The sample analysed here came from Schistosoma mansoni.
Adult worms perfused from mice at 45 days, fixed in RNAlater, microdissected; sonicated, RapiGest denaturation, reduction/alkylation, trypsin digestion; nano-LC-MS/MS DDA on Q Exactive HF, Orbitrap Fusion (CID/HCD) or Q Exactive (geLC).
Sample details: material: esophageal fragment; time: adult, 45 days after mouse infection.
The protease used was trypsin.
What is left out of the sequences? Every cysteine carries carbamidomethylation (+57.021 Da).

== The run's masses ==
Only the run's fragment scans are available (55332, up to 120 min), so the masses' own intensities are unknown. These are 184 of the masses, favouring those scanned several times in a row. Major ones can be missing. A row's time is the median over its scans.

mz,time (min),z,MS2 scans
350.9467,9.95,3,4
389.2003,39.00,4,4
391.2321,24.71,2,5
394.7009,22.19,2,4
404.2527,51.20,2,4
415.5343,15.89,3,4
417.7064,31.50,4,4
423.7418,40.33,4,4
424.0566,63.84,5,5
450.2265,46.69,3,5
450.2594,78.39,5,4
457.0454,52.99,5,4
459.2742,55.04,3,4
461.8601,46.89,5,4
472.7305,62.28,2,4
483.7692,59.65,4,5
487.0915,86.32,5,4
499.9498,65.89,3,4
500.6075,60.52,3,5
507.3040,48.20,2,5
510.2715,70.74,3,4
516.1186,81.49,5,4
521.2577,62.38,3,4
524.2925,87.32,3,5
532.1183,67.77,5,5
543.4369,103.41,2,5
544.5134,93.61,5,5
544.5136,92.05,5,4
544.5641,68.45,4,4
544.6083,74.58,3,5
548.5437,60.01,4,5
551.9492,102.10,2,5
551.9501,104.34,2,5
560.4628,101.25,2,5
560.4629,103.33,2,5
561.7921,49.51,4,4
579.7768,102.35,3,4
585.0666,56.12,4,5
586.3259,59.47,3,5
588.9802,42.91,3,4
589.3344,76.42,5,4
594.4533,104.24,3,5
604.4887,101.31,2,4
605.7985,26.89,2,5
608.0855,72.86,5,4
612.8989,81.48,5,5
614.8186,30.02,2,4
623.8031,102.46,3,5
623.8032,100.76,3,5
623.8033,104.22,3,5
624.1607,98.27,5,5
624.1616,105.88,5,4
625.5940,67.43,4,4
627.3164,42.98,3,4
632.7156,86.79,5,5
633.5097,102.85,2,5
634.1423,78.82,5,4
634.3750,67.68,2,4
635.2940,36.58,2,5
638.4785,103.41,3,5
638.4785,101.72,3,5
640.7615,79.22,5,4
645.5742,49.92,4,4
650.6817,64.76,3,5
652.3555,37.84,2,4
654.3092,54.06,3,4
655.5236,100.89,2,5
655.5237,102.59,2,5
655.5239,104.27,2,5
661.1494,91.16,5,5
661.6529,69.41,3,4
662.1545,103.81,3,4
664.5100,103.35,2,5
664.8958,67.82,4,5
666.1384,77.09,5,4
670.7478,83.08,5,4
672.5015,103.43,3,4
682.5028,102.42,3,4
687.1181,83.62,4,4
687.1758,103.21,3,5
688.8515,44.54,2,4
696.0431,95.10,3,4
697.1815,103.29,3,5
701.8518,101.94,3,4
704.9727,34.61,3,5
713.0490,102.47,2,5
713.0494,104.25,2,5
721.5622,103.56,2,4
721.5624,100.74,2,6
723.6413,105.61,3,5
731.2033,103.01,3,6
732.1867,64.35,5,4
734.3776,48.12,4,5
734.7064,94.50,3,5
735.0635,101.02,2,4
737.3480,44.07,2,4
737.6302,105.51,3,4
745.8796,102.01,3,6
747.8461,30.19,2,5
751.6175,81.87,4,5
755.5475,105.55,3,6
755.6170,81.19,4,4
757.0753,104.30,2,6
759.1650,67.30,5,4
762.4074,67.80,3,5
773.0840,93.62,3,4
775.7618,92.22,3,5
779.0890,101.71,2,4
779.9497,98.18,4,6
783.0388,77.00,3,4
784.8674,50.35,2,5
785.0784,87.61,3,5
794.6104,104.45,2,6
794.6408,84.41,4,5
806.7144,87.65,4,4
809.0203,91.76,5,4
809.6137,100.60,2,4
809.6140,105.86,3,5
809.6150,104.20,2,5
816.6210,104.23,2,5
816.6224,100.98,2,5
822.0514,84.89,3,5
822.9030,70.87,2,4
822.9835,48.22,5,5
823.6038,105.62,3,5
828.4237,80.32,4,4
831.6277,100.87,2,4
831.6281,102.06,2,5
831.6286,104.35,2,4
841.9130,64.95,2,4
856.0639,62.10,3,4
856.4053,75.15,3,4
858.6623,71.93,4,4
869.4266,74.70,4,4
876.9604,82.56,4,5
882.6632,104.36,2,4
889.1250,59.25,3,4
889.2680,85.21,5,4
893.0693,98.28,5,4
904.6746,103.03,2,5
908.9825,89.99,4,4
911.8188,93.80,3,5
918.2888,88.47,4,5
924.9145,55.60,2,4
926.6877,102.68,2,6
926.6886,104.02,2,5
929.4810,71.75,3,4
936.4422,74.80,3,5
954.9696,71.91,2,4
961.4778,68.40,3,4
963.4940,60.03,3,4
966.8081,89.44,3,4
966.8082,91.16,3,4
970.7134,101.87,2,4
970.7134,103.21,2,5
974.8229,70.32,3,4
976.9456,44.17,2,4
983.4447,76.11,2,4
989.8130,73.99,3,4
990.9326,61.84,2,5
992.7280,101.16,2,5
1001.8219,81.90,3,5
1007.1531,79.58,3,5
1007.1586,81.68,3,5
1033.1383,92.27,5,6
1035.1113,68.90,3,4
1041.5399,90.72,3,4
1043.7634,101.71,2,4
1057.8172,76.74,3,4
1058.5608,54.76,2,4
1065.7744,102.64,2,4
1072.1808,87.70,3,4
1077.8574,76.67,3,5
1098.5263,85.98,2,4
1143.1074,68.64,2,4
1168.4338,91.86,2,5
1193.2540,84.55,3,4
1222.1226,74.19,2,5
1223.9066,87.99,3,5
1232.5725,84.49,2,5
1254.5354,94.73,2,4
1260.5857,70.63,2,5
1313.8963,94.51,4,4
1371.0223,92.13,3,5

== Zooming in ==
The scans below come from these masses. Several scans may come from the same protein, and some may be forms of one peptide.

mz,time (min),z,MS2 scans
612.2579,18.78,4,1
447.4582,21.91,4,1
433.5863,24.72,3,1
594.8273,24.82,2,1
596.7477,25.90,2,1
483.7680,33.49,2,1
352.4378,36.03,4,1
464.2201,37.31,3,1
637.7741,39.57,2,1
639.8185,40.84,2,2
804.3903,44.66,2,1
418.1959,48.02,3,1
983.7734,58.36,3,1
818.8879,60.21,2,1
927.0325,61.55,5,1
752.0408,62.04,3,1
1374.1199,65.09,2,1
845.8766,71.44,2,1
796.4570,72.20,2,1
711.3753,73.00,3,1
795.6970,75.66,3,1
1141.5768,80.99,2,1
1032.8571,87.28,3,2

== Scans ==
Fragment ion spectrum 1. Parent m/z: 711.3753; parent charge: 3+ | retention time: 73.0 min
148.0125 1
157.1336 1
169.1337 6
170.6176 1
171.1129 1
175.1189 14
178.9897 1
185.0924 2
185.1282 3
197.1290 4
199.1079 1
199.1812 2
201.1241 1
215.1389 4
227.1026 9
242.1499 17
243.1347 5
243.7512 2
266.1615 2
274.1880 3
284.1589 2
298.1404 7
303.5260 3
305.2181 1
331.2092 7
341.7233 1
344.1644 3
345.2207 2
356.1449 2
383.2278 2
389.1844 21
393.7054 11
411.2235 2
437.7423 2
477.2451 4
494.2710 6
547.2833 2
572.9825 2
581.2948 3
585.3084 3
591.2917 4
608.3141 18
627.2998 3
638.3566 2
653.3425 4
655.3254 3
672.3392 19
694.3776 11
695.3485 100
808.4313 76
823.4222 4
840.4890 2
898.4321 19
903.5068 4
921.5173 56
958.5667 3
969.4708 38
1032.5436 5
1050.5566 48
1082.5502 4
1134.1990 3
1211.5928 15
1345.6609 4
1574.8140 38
Fragment annotation: {"175.1189": "y1", "274.1880": "y2", "331.2092": "y3", "494.2710": "y4", "608.3141": "y5", "695.3485": "y6", "808.4313": "y7", "921.5173": "y8", "1050.5566": "y9", "242.1499": "b3", "389.1844": "b4", "585.3084": "b6", "672.3392": "b7", "898.4321": "b9", "969.4708": "b10", "1082.5502": "b11", "1211.5928": "b12", "477.2451": "y4-NH3", "591.2917": "y5-NH3", "903.5068": "y8-H2O", "1032.5436": "y9-H2O", "157.1336": "int AI-CO", "169.1337": "int PV-CO", "171.1129": "int GL", "185.0924": "int SP", "185.1282": "int AI", "197.1290": "int PV", "199.1079": "int PE-CO", "201.1241": "int LS", "215.1389": "int IE-CO", "227.1026": "int PE", "243.1347": "int IE", "284.1589": "int PVS", "298.1404": "int PEA", "344.1644": "int M(+15.99)PV", "411.2235": "int PEAI", "581.2948": "int PVSPEA"}
Peptide: AGLM(+15.99)PVSPEAIELLSNYGVR, probability 0.99
Source protein: Adducin related protein (A0A5K4EIA9)

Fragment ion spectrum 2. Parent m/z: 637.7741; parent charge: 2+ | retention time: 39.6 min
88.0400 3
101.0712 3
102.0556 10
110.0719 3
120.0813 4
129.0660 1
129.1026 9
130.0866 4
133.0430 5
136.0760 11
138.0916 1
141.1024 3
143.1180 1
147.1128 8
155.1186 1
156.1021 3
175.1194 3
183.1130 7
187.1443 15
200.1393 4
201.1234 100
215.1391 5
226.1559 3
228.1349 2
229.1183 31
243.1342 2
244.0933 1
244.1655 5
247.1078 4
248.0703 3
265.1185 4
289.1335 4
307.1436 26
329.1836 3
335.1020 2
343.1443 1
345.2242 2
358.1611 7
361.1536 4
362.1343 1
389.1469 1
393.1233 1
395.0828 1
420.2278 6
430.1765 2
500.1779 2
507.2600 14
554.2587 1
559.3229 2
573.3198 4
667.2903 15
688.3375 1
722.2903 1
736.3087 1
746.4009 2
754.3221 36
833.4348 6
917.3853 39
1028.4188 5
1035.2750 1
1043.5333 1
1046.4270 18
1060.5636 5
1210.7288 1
Fragment annotation: {"147.1128": "y1", "307.1436": "y2", "420.2278": "y3", "507.2600": "y4", "667.2903": "y5", "754.3221": "y6", "917.3853": "y7", "1046.4270": "y8", "229.1183": "b2", "358.1611": "b3", "129.1026": "y1-H2O", "130.0866": "y1-NH3", "289.1335": "y2-H2O", "736.3087": "y6-H2O", "1028.4188": "y8-H2O", "88.0400": "a1", "201.1234": "a2", "215.1391": "int LE-CO", "243.1342": "int LE", "248.0703": "int SC", "335.1020": "int SCS", "343.1443": "int CSL-H2O", "361.1536": "int CSL", "102.0556": "imm E", "133.0430": "imm C(cam)", "136.0760": "imm Y"}
Peptide: DLEYSCSLCK, probability 0.99
Source protein: C2H2-type domain-containing protein (A0A5K4F0M7)

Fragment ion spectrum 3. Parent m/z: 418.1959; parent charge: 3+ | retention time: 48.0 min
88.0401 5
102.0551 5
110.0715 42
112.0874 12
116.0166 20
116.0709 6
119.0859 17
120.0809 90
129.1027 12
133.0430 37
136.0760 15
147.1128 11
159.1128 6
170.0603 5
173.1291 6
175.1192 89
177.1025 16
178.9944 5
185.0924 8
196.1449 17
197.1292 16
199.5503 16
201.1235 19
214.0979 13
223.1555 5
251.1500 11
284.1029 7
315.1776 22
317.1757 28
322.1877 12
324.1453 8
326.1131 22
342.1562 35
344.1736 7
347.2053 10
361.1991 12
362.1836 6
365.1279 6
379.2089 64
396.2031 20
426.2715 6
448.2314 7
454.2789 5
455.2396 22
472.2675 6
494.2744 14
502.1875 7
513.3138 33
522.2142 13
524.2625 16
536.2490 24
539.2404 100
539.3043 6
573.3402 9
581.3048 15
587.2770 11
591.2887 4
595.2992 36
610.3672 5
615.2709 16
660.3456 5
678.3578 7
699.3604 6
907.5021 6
Fragment annotation: {"175.1192": "y1", "322.1877": "y2", "379.2089": "y3", "539.2404": "y4", "342.1562": "b3", "455.2396": "b4", "615.2709": "b5", "361.1991": "y3-H2O", "362.1836": "y3-NH3", "522.2142": "y4-NH3", "324.1453": "b3-H2O", "177.1025": "a2", "587.2770": "a5", "223.1555": "int HL-CO", "251.1500": "int HL", "365.1279": "int CGF", "110.0715": "imm H", "112.0874": "imm R-NH3", "120.0809": "imm F", "133.0430": "imm C(cam)"}
Peptide: GFHLCVCGFR, probability 0.99
Source protein: C2H2-type domain-containing protein (A0A5K4F0M7)
Probable second peptide in the scan: KPSLFPSFATR (3+), giving y3 347.2053, b4 426.2715, y4 494.2744, b5 573.3402, y5 581.3048, y6 678.3578

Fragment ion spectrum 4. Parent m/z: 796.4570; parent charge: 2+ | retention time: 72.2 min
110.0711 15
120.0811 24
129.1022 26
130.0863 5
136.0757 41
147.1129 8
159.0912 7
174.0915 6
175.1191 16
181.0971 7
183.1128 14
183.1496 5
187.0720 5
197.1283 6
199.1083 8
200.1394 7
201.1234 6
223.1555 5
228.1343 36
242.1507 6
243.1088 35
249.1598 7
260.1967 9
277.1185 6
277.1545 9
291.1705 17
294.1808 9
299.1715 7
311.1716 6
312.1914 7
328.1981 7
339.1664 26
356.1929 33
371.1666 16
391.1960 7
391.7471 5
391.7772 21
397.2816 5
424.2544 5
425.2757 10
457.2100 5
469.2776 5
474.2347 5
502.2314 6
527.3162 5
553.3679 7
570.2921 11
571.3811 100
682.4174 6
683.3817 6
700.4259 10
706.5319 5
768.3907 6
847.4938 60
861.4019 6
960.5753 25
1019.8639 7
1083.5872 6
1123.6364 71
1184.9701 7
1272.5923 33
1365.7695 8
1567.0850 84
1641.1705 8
Fragment annotation: {"147.1129": "y1", "260.1967": "y2", "571.3811": "y5", "700.4259": "y6", "847.4938": "y7", "424.2544": "y7(2+)", "960.5753": "y8", "1123.6364": "y9", "228.1343": "b2", "299.1715": "b3", "356.1929": "b4", "469.2776": "b5", "129.1022": "y1-H2O", "130.0863": "y1-NH3", "553.3679": "y5-H2O", "682.4174": "y6-H2O", "339.1664": "b4-NH3", "200.1394": "a2", "328.1981": "a4", "181.0971": "int PT-H2O", "199.1083": "int PT", "242.1507": "int AGL", "243.1088": "int NAG", "249.1598": "int LY-CO", "277.1185": "int FE", "277.1545": "int LY", "294.1808": "int PTI-H2O", "312.1914": "int PTI", "425.2757": "int PTIL", "120.0811": "imm F", "136.0757": "imm Y"}
Peptide: INAGLYIFEPTILK, probability 0.99
Source protein: mannose-1-phosphate guanylyltransferase (A0A3Q0KBC3)

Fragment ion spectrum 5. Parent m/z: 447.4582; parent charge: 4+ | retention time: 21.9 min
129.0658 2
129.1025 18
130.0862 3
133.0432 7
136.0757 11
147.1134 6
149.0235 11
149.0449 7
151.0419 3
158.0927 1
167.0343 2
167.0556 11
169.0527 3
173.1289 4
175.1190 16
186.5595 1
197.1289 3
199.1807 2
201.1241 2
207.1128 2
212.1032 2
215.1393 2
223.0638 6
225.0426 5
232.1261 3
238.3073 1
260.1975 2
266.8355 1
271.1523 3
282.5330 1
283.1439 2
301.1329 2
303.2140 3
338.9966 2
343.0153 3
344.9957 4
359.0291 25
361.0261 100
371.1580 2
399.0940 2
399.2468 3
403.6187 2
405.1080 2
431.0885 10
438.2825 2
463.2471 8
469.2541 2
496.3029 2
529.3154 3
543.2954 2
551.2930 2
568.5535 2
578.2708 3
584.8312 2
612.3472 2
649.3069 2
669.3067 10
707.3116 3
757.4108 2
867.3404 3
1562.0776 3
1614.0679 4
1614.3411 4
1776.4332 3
Fragment annotation: {"175.1190": "y1", "303.2140": "y2", "463.2471": "y3", "232.1261": "y3(2+)", "578.2708": "y4", "707.3116": "y5", "867.3404": "y6", "271.1523": "b2", "399.2468": "b3", "496.3029": "b4", "757.4108": "b6", "158.0927": "y1-NH3", "133.0432": "imm C(cam)", "136.0757": "imm Y"}
Peptide: NRKPNFYCEDCKR, probability 0.99
Source protein: C2H2-type domain-containing protein (A0A5K4F0M7)

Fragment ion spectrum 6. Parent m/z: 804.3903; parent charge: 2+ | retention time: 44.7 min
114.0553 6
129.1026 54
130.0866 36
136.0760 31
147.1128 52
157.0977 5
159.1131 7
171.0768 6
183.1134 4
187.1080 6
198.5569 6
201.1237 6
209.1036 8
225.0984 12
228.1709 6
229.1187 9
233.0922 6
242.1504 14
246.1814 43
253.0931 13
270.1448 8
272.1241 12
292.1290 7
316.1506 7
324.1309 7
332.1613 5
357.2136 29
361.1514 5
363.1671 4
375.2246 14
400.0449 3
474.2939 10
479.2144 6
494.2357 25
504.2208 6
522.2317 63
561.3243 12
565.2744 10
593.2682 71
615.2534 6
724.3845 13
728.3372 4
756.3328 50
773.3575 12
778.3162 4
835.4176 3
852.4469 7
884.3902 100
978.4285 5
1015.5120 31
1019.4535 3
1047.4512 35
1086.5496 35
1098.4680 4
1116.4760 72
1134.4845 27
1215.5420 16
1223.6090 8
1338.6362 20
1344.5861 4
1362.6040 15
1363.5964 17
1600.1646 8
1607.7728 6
Fragment annotation: {"147.1128": "y1", "246.1814": "y2", "375.2246": "y3", "474.2939": "y4", "561.3243": "y5", "724.3845": "y6", "852.4469": "y7", "1015.5120": "y8", "1086.5496": "y9", "1223.6090": "y10", "1338.6362": "y11", "114.0553": "b1", "171.0768": "b2", "270.1448": "b3", "522.2317": "b5", "593.2682": "b6", "756.3328": "b7", "884.3902": "b8", "1047.4512": "b9", "1134.4845": "b10", "1362.6040": "b12", "129.1026": "y1-H2O", "130.0866": "y1-NH3", "228.1709": "y2-H2O", "357.2136": "y3-H2O", "835.4176": "y7-NH3", "504.2208": "b5-H2O", "1116.4760": "b10-H2O", "1215.5420": "b11-H2O", "1344.5861": "b12-H2O", "242.1504": "a3", "494.2357": "a5", "565.2744": "a6", "728.3372": "a7", "1019.4535": "a9", "1607.7728": "precursor", "157.0977": "int GV", "159.1131": "int SV-CO", "187.1080": "int SV", "201.1237": "int VE-CO", "209.1036": "int HA", "225.0984": "int DH-CO", "229.1187": "int VE", "253.0931": "int DH", "272.1241": "int GVD", "292.1290": "int YQ", "316.1506": "int SVE", "324.1309": "int DHA", "363.1671": "int AYQ", "479.2144": "int YSVE", "136.0760": "imm Y", "1363.5964": "b12+i"}
Peptide: (+42.01)-AGVDHAYQYSVEVK, probability 0.99
Source protein: HABP4_PAI-RBP1 domain-containing protein (G4VL28)

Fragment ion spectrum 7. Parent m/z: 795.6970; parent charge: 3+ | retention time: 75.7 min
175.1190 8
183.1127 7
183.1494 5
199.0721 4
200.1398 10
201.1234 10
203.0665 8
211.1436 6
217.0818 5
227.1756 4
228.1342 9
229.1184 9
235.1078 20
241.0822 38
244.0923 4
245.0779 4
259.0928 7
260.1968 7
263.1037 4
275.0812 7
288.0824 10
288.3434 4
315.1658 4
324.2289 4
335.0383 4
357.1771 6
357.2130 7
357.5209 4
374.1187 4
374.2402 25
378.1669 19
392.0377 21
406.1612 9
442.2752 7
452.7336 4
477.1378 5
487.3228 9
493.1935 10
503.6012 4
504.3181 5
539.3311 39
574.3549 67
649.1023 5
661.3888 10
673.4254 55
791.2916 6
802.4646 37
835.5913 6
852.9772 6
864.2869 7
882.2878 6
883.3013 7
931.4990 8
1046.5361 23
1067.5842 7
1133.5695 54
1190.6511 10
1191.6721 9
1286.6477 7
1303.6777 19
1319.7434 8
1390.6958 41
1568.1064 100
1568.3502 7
Fragment annotation: {"260.1968": "y2", "374.2402": "y3", "487.3228": "y4", "574.3549": "y5", "673.4254": "y6", "802.4646": "y7", "931.4990": "y8", "1046.5361": "y9", "1133.5695": "y10", "1303.6777": "y12", "1390.6958": "y13", "259.0928": "b2", "406.1612": "b3", "493.1935": "b4", "882.2878": "b7", "357.2130": "y3-NH3", "1286.6477": "y12-NH3", "241.0822": "b2-H2O", "864.2869": "b7-H2O", "378.1669": "a3", "183.1127": "int LS-H2O", "200.1398": "int LN-CO", "201.1234": "int LS", "203.0665": "int SD", "217.0818": "int DE-CO", "228.1342": "int LN", "229.1184": "int EV", "235.1078": "int FS", "245.0779": "int DE", "263.1037": "int DF", "275.0812": "int NC", "315.1658": "int SLN", "374.1187": "int DEE", "477.1378": "int SDNC"}
Peptide: (+42.01)-TDFSDNCLSGLSDEEVSLNLK, probability 0.99
Source protein: Adducin related protein (A0A5K4EIA9)

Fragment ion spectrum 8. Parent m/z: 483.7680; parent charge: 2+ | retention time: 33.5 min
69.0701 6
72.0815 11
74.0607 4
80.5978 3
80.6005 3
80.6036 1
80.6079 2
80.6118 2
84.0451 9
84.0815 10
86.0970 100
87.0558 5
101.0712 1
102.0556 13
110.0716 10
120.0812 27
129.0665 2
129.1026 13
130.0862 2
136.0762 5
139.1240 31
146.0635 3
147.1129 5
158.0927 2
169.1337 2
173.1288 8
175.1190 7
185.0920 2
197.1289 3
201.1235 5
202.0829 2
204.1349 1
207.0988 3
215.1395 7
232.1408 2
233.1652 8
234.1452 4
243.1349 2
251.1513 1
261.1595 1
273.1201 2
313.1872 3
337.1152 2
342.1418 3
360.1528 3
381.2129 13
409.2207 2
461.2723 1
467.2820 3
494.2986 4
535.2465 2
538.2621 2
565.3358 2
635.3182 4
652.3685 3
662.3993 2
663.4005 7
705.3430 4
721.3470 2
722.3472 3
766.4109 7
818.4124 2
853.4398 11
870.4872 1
Fragment annotation: {"147.1129": "y1", "234.1452": "y2", "381.2129": "y3", "494.2986": "y4", "565.3358": "y5", "652.3685": "y6", "766.4109": "y7", "853.4398": "y8", "201.1235": "b2", "129.1026": "y1-H2O", "130.0862": "y1-NH3", "173.1288": "a2", "202.0829": "int SN", "233.1652": "int IF-CO", "261.1595": "int IF", "273.1201": "int NSA", "360.1528": "int SNSA", "84.0815": "imm K-NH3", "86.0970": "imm L/I", "87.0558": "imm N", "120.0812": "imm F"}
Peptide: ISNSAIFSK, probability 0.99
Source protein: mannose-1-phosphate guanylyltransferase (A0A3Q0KBC3)

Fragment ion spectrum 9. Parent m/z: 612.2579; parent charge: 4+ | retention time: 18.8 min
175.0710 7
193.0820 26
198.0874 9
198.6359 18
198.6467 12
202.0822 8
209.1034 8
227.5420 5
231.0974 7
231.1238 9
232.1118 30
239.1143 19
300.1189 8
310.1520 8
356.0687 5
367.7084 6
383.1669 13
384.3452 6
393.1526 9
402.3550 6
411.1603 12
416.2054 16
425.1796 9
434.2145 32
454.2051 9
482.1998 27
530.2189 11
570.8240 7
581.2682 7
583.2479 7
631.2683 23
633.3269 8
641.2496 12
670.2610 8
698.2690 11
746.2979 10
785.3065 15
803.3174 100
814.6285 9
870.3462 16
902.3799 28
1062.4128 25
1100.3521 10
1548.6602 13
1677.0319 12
Fragment annotation: {"193.0820": "y2", "530.2189": "y5", "631.2683": "y6", "746.2979": "y7", "803.3174": "y8", "902.3799": "y9", "1062.4128": "y10", "175.0710": "y2-H2O", "785.3065": "y8-H2O", "393.1526": "y8-H2O(2+)", "434.2145": "b4-H2O", "202.0822": "int SN", "209.1034": "int HA", "231.0974": "int TE", "239.1143": "int TH", "310.1520": "int THA", "411.1603": "int GDTH", "425.1796": "int DTHA"}
Peptide: EGKHPTDSTSNTECVGDTHAESS, probability 0.90
Source protein: C2H2-type domain-containing protein (A0A5K4F0M7)

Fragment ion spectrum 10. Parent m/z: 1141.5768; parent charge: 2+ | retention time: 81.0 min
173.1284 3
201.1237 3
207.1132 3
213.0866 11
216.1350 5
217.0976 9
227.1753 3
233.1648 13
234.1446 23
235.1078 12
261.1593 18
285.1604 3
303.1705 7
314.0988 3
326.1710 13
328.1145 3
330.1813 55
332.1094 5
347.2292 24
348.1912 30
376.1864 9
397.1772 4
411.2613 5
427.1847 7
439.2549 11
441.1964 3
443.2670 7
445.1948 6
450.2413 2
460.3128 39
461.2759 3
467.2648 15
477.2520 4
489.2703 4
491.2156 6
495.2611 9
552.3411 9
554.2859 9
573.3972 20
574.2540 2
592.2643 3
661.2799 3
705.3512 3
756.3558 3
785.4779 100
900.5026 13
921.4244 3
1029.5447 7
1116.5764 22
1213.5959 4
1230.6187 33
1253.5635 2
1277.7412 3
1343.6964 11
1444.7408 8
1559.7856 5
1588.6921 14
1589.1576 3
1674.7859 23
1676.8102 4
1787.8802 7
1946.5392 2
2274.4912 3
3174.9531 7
Fragment annotation: {"234.1446": "y2", "347.2292": "y3", "460.3128": "y4", "573.3972": "y5", "785.4779": "y7", "900.5026": "y8", "1029.5447": "y9", "1116.5764": "y10", "1230.6187": "y11", "1343.6964": "y12", "1444.7408": "y13", "1559.7856": "y14", "1787.8802": "y16", "235.1078": "b2", "348.1912": "b3", "495.2611": "b4", "216.1350": "y2-H2O", "1213.5959": "y11-NH3", "217.0976": "b2-H2O", "330.1813": "b3-H2O", "477.2520": "b4-H2O", "921.4244": "b8-H2O", "207.1132": "a2", "467.2648": "a4", "173.1284": "int SL-CO", "201.1237": "int SL", "213.0866": "int DP", "227.1753": "int IL", "233.1648": "int LF-CO", "261.1593": "int LF", "314.0988": "int DDT-H2O", "326.1710": "int PDI", "328.1145": "int DPD", "332.1094": "int DDT", "376.1864": "int FLD", "439.2549": "int PDIL", "441.1964": "int DPDI", "445.1948": "int LDDT", "461.2759": "int SLFL", "489.2703": "int LFLD", "491.2156": "int FLDD", "552.3411": "int PDILL"}
Peptide: FSLFLDDTLNSEDPDILLSK, probability 0.99
Source protein: HABP4_PAI-RBP1 domain-containing protein (G4VL28)

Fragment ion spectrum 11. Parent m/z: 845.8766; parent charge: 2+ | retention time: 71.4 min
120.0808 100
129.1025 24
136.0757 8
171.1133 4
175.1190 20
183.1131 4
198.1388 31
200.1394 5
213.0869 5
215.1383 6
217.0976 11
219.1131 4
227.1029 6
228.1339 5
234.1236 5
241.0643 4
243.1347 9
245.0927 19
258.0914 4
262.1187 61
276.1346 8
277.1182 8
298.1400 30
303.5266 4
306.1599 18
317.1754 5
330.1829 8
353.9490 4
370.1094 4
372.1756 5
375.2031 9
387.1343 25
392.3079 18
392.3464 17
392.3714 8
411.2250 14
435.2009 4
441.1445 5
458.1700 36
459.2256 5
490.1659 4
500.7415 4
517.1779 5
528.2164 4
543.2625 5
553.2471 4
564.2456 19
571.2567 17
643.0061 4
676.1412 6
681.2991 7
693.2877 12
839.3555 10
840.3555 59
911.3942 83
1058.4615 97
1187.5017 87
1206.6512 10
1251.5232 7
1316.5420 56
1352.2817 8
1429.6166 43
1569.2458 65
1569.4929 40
Fragment annotation: {"175.1190": "y1", "306.1599": "y2", "435.2009": "y3", "564.2456": "y4", "693.2877": "y5", "840.3555": "y6", "911.3942": "y7", "1058.4615": "y8", "1187.5017": "y9", "1316.5420": "y10", "262.1187": "b2", "375.2031": "b3", "245.0927": "b2-NH3", "234.1236": "a2", "200.1394": "int NL-CO", "215.1383": "int LE-CO", "219.1131": "int FA", "228.1339": "int NL", "243.1347": "int LE", "277.1182": "int EF", "372.1756": "int LEE", "120.0808": "imm F"}
Peptide: FNLEEFAFEEEMR, probability 0.99
Source protein: C2H2-type domain-containing protein (A0A5K4F0M7)

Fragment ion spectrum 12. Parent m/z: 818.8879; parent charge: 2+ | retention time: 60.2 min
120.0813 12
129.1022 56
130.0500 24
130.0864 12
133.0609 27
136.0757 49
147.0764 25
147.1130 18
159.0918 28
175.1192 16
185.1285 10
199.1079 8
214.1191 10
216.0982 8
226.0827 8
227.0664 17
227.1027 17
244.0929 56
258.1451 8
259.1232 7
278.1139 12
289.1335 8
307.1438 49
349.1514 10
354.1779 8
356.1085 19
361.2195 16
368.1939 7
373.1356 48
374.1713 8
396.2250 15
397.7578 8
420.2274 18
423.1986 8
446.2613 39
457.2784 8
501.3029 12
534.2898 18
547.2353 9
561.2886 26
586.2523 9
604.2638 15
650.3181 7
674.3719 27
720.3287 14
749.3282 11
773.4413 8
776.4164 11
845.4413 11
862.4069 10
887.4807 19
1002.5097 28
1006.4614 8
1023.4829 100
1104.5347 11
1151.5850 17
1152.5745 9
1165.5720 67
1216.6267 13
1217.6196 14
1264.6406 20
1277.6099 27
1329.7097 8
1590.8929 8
Fragment annotation: {"147.1130": "y1", "446.2613": "y4", "561.2886": "y5", "674.3719": "y6", "773.4413": "y7", "887.4807": "y8", "1002.5097": "y9", "1165.5720": "y10", "1264.6406": "y11", "244.0929": "b2", "373.1356": "b3", "129.1022": "y1-H2O", "130.0864": "y1-NH3", "258.1451": "y2-H2O", "226.0827": "b2-H2O", "227.0664": "b2-NH3", "356.1085": "b3-NH3", "216.0982": "a2", "136.0757": "imm Y"}
Peptide: DQEVYDNVIDGLEK, probability 0.99
Source protein: Eh domain containing/past-1-related (A0A3Q0KGY0)

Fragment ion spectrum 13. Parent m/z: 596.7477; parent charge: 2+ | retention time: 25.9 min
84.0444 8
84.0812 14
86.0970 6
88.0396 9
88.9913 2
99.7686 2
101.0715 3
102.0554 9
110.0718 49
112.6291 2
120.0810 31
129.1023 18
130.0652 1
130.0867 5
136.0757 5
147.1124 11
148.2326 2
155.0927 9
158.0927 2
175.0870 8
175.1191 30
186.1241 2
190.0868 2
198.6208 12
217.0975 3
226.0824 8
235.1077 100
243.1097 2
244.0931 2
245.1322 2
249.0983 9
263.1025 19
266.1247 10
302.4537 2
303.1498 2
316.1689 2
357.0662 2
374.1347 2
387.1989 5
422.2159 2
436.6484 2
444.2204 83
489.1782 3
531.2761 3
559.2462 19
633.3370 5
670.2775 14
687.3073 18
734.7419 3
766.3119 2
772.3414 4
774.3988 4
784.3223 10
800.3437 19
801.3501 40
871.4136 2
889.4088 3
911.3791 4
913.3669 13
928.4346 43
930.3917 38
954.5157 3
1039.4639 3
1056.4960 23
Fragment annotation: {"175.1191": "y1", "387.1989": "y3", "444.2204": "y4", "559.2462": "y5", "687.3073": "y6", "801.3501": "y7", "930.3917": "y8", "263.1025": "b2", "158.0927": "y1-NH3", "670.2775": "y6-NH3", "784.3223": "y7-NH3", "913.3669": "y8-NH3", "374.1347": "b3-H2O", "88.0396": "a1", "235.1077": "a2", "226.0824": "int EN-H2O", "243.1097": "int NQ", "244.0931": "int EN", "84.0444": "imm E-H2O", "101.0715": "imm Q", "102.0554": "imm E", "120.0810": "imm F"}
Peptide: DFENQDGPDR, probability 0.99
Source protein: HABP4_PAI-RBP1 domain-containing protein (G4VL28)

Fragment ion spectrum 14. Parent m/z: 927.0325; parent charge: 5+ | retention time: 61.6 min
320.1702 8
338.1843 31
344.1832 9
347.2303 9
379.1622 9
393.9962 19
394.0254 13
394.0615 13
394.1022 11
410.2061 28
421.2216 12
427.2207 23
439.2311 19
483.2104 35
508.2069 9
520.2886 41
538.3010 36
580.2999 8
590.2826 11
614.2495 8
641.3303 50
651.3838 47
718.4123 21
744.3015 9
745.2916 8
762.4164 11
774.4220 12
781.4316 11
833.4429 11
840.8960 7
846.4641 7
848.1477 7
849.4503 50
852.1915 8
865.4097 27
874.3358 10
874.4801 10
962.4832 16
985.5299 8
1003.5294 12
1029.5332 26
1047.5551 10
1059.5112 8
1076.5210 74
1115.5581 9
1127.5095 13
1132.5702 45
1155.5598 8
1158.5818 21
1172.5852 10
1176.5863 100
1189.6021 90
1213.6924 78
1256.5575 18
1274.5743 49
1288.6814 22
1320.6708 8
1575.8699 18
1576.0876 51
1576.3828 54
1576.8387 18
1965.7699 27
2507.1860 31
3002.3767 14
Fragment annotation: -
Peptide: no reliable match

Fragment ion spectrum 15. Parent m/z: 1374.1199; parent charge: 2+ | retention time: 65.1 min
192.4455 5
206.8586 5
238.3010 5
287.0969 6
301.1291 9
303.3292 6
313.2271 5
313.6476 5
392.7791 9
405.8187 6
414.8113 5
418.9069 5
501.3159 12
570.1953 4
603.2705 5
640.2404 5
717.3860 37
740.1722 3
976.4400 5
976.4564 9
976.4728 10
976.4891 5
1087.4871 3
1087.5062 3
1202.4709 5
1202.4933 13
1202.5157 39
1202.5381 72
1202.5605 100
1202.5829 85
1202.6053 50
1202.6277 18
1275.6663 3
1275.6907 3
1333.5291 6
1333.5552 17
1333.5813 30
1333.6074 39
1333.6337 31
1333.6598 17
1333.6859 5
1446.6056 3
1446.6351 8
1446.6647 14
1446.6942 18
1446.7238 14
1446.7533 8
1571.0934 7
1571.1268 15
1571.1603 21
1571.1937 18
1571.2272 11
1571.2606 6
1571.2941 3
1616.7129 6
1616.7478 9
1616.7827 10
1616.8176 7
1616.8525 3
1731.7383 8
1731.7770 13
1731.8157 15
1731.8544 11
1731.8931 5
Fragment annotation: {"501.3159": "y4", "717.3860": "y6", "976.4728": "y9", "1202.5605": "y11", "1333.6074": "y12", "1446.6942": "y13", "1616.7827": "y15", "1731.8157": "y16", "287.0969": "b3", "1087.5062": "y10-H2O", "570.1953": "b5-NH3"}
Peptide: DGNWNSQDVDGLIMPESGDSEQVVR, probability 0.90
Source protein: HABP4_PAI-RBP1 domain-containing protein (G4VL28)

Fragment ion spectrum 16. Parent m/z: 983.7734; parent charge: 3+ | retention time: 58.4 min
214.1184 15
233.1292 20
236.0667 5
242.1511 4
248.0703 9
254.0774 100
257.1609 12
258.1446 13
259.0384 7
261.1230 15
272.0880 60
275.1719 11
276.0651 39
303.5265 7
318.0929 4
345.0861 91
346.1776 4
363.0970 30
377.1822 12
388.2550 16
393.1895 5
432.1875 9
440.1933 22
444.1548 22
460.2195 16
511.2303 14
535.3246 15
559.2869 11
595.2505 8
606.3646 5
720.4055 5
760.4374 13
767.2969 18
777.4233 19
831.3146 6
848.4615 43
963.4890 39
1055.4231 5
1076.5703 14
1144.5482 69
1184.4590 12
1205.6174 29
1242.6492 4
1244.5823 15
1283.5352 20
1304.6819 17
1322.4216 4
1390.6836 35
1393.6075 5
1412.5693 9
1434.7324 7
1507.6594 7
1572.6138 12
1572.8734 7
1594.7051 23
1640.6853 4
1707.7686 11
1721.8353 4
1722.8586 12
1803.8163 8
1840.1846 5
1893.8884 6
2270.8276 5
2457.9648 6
Fragment annotation: {"275.1719": "y2", "388.2550": "y3", "535.3246": "y4", "606.3646": "y5", "720.4055": "y6", "777.4233": "y7", "848.4615": "y8", "963.4890": "y9", "1076.5703": "y10", "1205.6174": "y11", "1304.6819": "y12", "1721.8353": "y15", "1893.8884": "y17", "1244.5823": "y22(2+)", "276.0651": "b2", "363.0970": "b3", "257.1609": "y2-H2O", "258.1446": "y2-NH3", "345.0861": "b3-H2O", "444.1548": "b4-H2O", "248.0703": "a2", "233.1292": "int PY-CO", "242.1511": "int LQ", "261.1230": "int PY", "432.1875": "int PYGN", "595.2505": "int PYGNY"}
Peptide: DCSVPYGNYGDCKEVELDAGNAFLQK, probability 0.99
Source protein: C2H2-type domain-containing protein (A0A5K4F0M7)

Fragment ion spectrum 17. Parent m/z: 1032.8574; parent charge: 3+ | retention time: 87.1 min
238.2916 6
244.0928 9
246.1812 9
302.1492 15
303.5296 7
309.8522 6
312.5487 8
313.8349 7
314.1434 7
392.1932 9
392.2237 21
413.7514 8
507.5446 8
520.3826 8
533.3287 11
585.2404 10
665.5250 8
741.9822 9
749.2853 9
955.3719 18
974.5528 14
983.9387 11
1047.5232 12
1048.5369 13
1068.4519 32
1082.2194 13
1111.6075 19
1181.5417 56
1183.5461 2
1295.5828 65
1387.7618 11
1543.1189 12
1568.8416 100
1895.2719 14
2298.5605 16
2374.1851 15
Fragment annotation: {"246.1812": "y2", "533.3287": "y5", "974.5528": "y9", "1111.6075": "y10", "1387.7618": "y12", "955.3719": "b8", "1068.4519": "b9", "1181.5417": "b10", "1295.5828": "b11", "302.1492": "int PFG"}
Peptide: CTTN(-17.03)PNHFLINPFGLLYHEIQASSLVK, probability 0.20 / CTTNPN(-17.03)HFLINPFGLLYHEIQASSLVK, probability 0.20 / another sequence or form, probability 0.60
The doubt is over which residue is modified.
Source protein: Adducin related protein (A0A5K4EIA9), if the peptide is right

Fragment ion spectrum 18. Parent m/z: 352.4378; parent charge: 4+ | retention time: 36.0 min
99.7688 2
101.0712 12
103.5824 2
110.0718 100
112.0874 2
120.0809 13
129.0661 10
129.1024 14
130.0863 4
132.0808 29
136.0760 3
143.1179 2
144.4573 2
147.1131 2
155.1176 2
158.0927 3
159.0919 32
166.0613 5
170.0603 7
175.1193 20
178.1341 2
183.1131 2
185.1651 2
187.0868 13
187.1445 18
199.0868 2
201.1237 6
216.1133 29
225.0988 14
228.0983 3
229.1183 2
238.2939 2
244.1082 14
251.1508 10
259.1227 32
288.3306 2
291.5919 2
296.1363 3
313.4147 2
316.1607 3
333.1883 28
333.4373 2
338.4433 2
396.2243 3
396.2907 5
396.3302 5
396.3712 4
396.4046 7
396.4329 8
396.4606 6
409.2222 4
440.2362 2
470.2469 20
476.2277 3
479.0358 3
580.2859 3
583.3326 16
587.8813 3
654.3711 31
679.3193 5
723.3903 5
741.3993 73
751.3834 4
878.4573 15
Fragment annotation: {"175.1193": "y1", "333.1883": "y3", "470.2469": "y4", "583.3326": "y5", "654.3711": "y6", "741.3993": "y7", "878.4573": "y8", "129.0661": "b2", "158.0927": "y1-NH3", "316.1607": "y3-NH3", "723.3903": "y7-H2O", "101.0712": "a2", "216.1133": "int GW-CO", "225.0988": "int HS", "244.1082": "int GW", "251.1508": "int LH", "296.1363": "int HSA", "409.2222": "int LHSA", "110.0718": "imm H", "112.0874": "imm R-NH3", "159.0919": "imm W"}
Peptide: AGWTLHSALHSAR, probability 0.99
Source protein: Adducin related protein (A0A5K4EIA9)

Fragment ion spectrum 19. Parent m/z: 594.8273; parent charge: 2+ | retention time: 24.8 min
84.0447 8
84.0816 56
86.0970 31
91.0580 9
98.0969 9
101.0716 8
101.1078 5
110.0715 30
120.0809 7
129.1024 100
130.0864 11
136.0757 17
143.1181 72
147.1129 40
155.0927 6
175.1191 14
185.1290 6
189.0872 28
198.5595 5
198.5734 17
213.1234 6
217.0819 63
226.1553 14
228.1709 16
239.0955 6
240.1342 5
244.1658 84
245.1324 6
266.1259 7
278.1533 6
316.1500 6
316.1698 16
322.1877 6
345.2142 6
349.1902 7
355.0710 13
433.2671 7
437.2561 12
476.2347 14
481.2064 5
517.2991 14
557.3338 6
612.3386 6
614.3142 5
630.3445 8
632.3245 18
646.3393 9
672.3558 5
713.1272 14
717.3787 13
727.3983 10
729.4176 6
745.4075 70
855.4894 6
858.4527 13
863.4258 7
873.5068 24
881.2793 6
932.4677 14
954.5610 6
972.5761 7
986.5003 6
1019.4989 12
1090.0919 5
Fragment annotation: {"147.1129": "y1", "244.1658": "y2", "345.2142": "y3", "517.2991": "y5", "632.3245": "y6", "745.4075": "y7", "873.5068": "y8", "437.2561": "y8(2+)", "972.5761": "y9", "217.0819": "b2", "316.1500": "b3", "557.3338": "b5", "672.3558": "b6", "129.1024": "y1-H2O", "130.0864": "y1-NH3", "226.1553": "y2-H2O", "614.3142": "y6-H2O", "727.3983": "y7-H2O", "855.4894": "y8-H2O", "954.5610": "y9-H2O", "189.0872": "a2", "228.1709": "int VK", "84.0447": "imm E-H2O", "84.0816": "imm K-NH3", "86.0970": "imm L/I", "101.1078": "imm K"}
Peptide: SEVKLDTATPK, probability 0.99
Source protein: HABP4_PAI-RBP1 domain-containing protein (G4VL28)

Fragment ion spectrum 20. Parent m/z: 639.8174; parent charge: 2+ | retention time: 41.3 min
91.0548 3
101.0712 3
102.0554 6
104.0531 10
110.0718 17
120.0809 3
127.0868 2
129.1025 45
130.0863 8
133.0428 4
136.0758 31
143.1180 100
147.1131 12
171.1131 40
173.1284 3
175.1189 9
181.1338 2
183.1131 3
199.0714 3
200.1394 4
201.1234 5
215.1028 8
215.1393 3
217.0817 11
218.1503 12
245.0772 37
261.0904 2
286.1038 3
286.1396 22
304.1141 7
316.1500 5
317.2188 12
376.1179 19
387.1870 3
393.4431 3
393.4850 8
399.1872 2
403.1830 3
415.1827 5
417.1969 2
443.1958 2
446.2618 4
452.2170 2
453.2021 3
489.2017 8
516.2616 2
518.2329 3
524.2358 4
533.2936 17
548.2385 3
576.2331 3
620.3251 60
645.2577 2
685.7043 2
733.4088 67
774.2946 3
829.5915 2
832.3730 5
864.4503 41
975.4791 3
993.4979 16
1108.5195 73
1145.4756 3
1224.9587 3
Fragment annotation: {"147.1131": "y1", "218.1503": "y2", "317.2188": "y3", "446.2618": "y4", "533.2936": "y5", "620.3251": "y6", "733.4088": "y7", "864.4503": "y8", "993.4979": "y9", "1108.5195": "y10", "171.1131": "b2", "286.1396": "b3", "415.1827": "b4", "129.1025": "y1-H2O", "130.0863": "y1-NH3", "200.1394": "y2-H2O", "201.1234": "y2-NH3", "516.2616": "y5-NH3", "975.4791": "y9-H2O", "143.1180": "a2", "387.1870": "a4", "199.0714": "int SE-H2O", "215.1028": "int VD", "217.0817": "int SE", "245.0772": "int DE", "261.0904": "int EM", "286.1038": "int SSE-H2O", "304.1141": "int SSE", "316.1500": "int SEV", "376.1179": "int DEM", "403.1830": "int SSEV", "417.1969": "int LSSE", "489.2017": "int DEML", "102.0554": "imm E", "104.0531": "imm M"}
Peptide: AVDEMLSSEVAK, probability 0.99
Source protein: Eh domain containing/past-1-related (A0A3Q0KGY0)

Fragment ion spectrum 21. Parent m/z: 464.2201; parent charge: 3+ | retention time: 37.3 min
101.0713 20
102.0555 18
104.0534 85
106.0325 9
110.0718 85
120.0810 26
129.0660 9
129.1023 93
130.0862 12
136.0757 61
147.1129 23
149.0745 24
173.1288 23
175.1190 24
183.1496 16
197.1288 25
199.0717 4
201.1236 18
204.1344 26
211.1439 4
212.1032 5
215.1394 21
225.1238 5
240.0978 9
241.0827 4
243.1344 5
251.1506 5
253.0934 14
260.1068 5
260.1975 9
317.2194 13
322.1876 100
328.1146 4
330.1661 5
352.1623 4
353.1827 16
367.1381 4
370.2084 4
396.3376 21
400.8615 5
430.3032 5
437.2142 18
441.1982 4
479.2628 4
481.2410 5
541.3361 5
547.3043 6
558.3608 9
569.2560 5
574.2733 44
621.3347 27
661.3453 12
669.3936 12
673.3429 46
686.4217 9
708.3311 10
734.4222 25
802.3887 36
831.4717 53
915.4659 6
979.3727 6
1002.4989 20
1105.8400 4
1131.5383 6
Fragment annotation: {"175.1190": "y1", "322.1876": "y2", "437.2142": "y3", "574.2733": "y4", "673.3429": "y5", "802.3887": "y6", "915.4659": "y7", "1002.4989": "y8", "1131.5383": "y9", "260.1068": "b2", "173.1288": "int SL-CO", "201.1236": "int SL", "253.0934": "int HD", "330.1661": "int ESL", "352.1623": "int VHD", "479.2628": "int LEVH", "101.0713": "imm Q", "102.0555": "imm E", "104.0534": "imm M", "110.0718": "imm H", "120.0810": "imm F"}
Peptide: MQESLEVHDFR, probability 0.99
Source protein: Eh domain containing/past-1-related (A0A3Q0KGY0)
Probable second peptide in the scan: EIQQILGK (2+), giving y1 147.1129, y2 204.1344, b2 243.1344, y3 317.2194, y4 430.3032, y5 558.3608, y6 686.4217

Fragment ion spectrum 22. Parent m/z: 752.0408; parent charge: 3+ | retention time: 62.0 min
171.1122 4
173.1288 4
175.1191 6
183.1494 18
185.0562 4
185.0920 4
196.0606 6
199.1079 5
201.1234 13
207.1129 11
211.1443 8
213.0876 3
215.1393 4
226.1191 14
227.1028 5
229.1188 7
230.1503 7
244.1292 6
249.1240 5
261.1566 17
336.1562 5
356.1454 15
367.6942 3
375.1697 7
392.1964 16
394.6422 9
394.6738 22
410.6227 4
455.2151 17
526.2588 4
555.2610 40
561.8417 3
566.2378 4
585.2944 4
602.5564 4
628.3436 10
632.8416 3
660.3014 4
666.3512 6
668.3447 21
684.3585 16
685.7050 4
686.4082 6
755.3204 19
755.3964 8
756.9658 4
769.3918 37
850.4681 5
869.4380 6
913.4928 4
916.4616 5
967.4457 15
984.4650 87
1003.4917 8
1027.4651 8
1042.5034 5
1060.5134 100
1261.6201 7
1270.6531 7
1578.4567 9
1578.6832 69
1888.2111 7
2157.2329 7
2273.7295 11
Fragment annotation: {"261.1566": "y2", "392.1964": "y3", "555.2610": "y4", "668.3447": "y5", "769.3918": "y6", "916.4616": "y7", "1003.4917": "y8", "1060.5134": "y9", "1270.6531": "y11", "230.1503": "b2", "585.2944": "b5", "684.3585": "b6", "755.3964": "b7", "869.4380": "b8", "984.4650": "b9", "244.1292": "y2-NH3", "375.1697": "y3-NH3", "1042.5034": "y9-H2O", "666.3512": "b6-H2O", "967.4457": "b9-NH3", "171.1122": "int VA", "183.1494": "int PL-CO", "185.0920": "int DP-CO", "199.1079": "int TP", "201.1234": "int EV-CO", "211.1443": "int PL", "213.0876": "int DP", "215.1393": "int TL", "227.1028": "int PE", "229.1188": "int EV", "249.1240": "int FT", "336.1562": "int SFT", "356.1454": "int PEE", "455.2151": "int PEEV"}
Peptide: KTPEEVANDPLGSFTLYMNK, probability 0.99
Source protein: C2H2-type domain-containing protein (A0A5K4F0M7)

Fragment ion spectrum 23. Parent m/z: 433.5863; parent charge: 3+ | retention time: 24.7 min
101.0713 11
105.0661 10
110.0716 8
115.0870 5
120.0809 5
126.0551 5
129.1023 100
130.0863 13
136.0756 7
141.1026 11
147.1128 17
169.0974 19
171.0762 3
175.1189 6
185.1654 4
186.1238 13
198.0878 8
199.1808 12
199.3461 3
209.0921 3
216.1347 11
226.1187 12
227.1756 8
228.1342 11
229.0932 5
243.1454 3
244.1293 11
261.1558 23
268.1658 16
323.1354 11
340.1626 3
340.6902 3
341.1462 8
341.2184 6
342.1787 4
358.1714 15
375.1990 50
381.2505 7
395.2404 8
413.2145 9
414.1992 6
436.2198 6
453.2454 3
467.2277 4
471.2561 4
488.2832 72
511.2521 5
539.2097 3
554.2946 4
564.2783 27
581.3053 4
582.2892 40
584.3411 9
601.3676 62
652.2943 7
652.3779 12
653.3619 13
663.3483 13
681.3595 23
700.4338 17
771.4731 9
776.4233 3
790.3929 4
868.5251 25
Fragment annotation: {"147.1128": "y1", "261.1558": "y2", "375.1990": "y3", "488.2832": "y4", "601.3676": "y5", "700.4338": "y6", "771.4731": "y7", "868.5251": "y8", "129.1023": "y1-H2O", "130.0863": "y1-NH3", "243.1454": "y2-H2O", "244.1293": "y2-NH3", "358.1714": "y3-NH3", "471.2561": "y4-NH3", "584.3411": "y5-NH3", "198.0878": "b2-H2O", "413.2145": "b4-H2O", "414.1992": "b4-NH3", "511.2521": "b5-NH3", "581.3053": "b6-H2O", "582.2892": "b6-NH3", "681.3595": "b7-NH3", "340.6902": "b7-H2O(2+)", "101.0713": "a1", "141.1026": "int PA-CO", "169.0974": "int PA", "199.1808": "int LL-CO", "216.1347": "int SK", "227.1756": "int LL", "228.1342": "int LN", "229.0932": "int NN", "268.1658": "int PAV", "341.2184": "int LLN", "342.1787": "int LNN", "381.2505": "int PAVL"}
Peptide: QSSKPAVLLNNK, probability 0.99
Source protein: HABP4_PAI-RBP1 domain-containing protein (G4VL28)

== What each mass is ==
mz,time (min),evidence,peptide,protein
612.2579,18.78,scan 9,EGKHPTDSTSNTECVGDTHAESS,C2H2-type domain-containing protein (A0A5K4F0M7)
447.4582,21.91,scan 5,NRKPNFYCEDCKR,C2H2-type domain-containing protein (A0A5K4F0M7)
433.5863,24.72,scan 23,QSSKPAVLLNNK,HABP4_PAI-RBP1 domain-containing protein (G4VL28)
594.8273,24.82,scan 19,SEVKLDTATPK,HABP4_PAI-RBP1 domain-containing protein (G4VL28)
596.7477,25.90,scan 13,DFENQDGPDR,HABP4_PAI-RBP1 domain-containing protein (G4VL28)
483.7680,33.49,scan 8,ISNSAIFSK,mannose-1-phosphate guanylyltransferase (A0A3Q0KBC3)
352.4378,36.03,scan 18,AGWTLHSALHSAR,Adducin related protein (A0A5K4EIA9)
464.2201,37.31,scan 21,MQESLEVHDFR,Eh domain containing/past-1-related (A0A3Q0KGY0)
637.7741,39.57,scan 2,DLEYSCSLCK,C2H2-type domain-containing protein (A0A5K4F0M7)
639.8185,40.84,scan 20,AVDEMLSSEVAK,Eh domain containing/past-1-related (A0A3Q0KGY0)
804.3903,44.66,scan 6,(+42.01)-AGVDHAYQYSVEVK,HABP4_PAI-RBP1 domain-containing protein (G4VL28)
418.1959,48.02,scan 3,GFHLCVCGFR,C2H2-type domain-containing protein (A0A5K4F0M7)
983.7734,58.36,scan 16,DCSVPYGNYGDCKEVELDAGNAFLQK,C2H2-type domain-containing protein (A0A5K4F0M7)
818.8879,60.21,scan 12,DQEVYDNVIDGLEK,Eh domain containing/past-1-related (A0A3Q0KGY0)
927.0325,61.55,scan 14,unlabelled,-
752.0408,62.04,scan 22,KTPEEVANDPLGSFTLYMNK,C2H2-type domain-containing protein (A0A5K4F0M7)
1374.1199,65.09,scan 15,DGNWNSQDVDGLIMPESGDSEQVVR,HABP4_PAI-RBP1 domain-containing protein (G4VL28)
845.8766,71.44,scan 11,FNLEEFAFEEEMR,C2H2-type domain-containing protein (A0A5K4F0M7)
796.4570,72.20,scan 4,INAGLYIFEPTILK,mannose-1-phosphate guanylyltransferase (A0A3Q0KBC3)
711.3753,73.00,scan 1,AGLM(+15.99)PVSPEAIELLSNYGVR,Adducin related protein (A0A5K4EIA9)
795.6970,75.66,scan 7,(+42.01)-TDFSDNCLSGLSDEEVSLNLK,Adducin related protein (A0A5K4EIA9)
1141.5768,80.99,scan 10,FSLFLDDTLNSEDPDILLSK,HABP4_PAI-RBP1 domain-containing protein (G4VL28)
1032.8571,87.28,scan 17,CTTN(-17.03)PNHFLINPFGLLYHEIQASSLVK (only a guess),"Adducin related protein (A0A5K4EIA9), if the peptide is right"

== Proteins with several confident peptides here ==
- Scans 1, 7 and 18: 3 peptides of Adducin related protein (A0A5K4EIA9). These scans cover residues 2-22, 171-183 and 205-224 of its 615 residues. Scan 17 may belong here too.
- Scans 2, 3, 5, 9, 11, 16 and 22: 7 peptides of C2H2-type domain-containing protein (A0A5K4F0M7). These scans cover residues 190-202, 283-328, 357-366, 392-404, 434-443 and 560-582 of its 582 residues.
- Scans 4 and 8: 2 peptides of mannose-1-phosphate guanylyltransferase (A0A3Q0KBC3). These scans cover residues 173-186 and 288-296 of its 362 residues.
- Scans 6, 10, 13, 15, 19 and 23: 6 peptides of HABP4_PAI-RBP1 domain-containing protein (G4VL28). These scans cover residues 2-15, 18-37, 69-79, 188-197, 207-231 and 279-290 of its 417 residues.
- Scans 12, 20 and 21: 3 peptides of Eh domain containing/past-1-related (A0A3Q0KGY0). These scans cover residues 12-25, 357-367 and 379-390 of its 544 residues.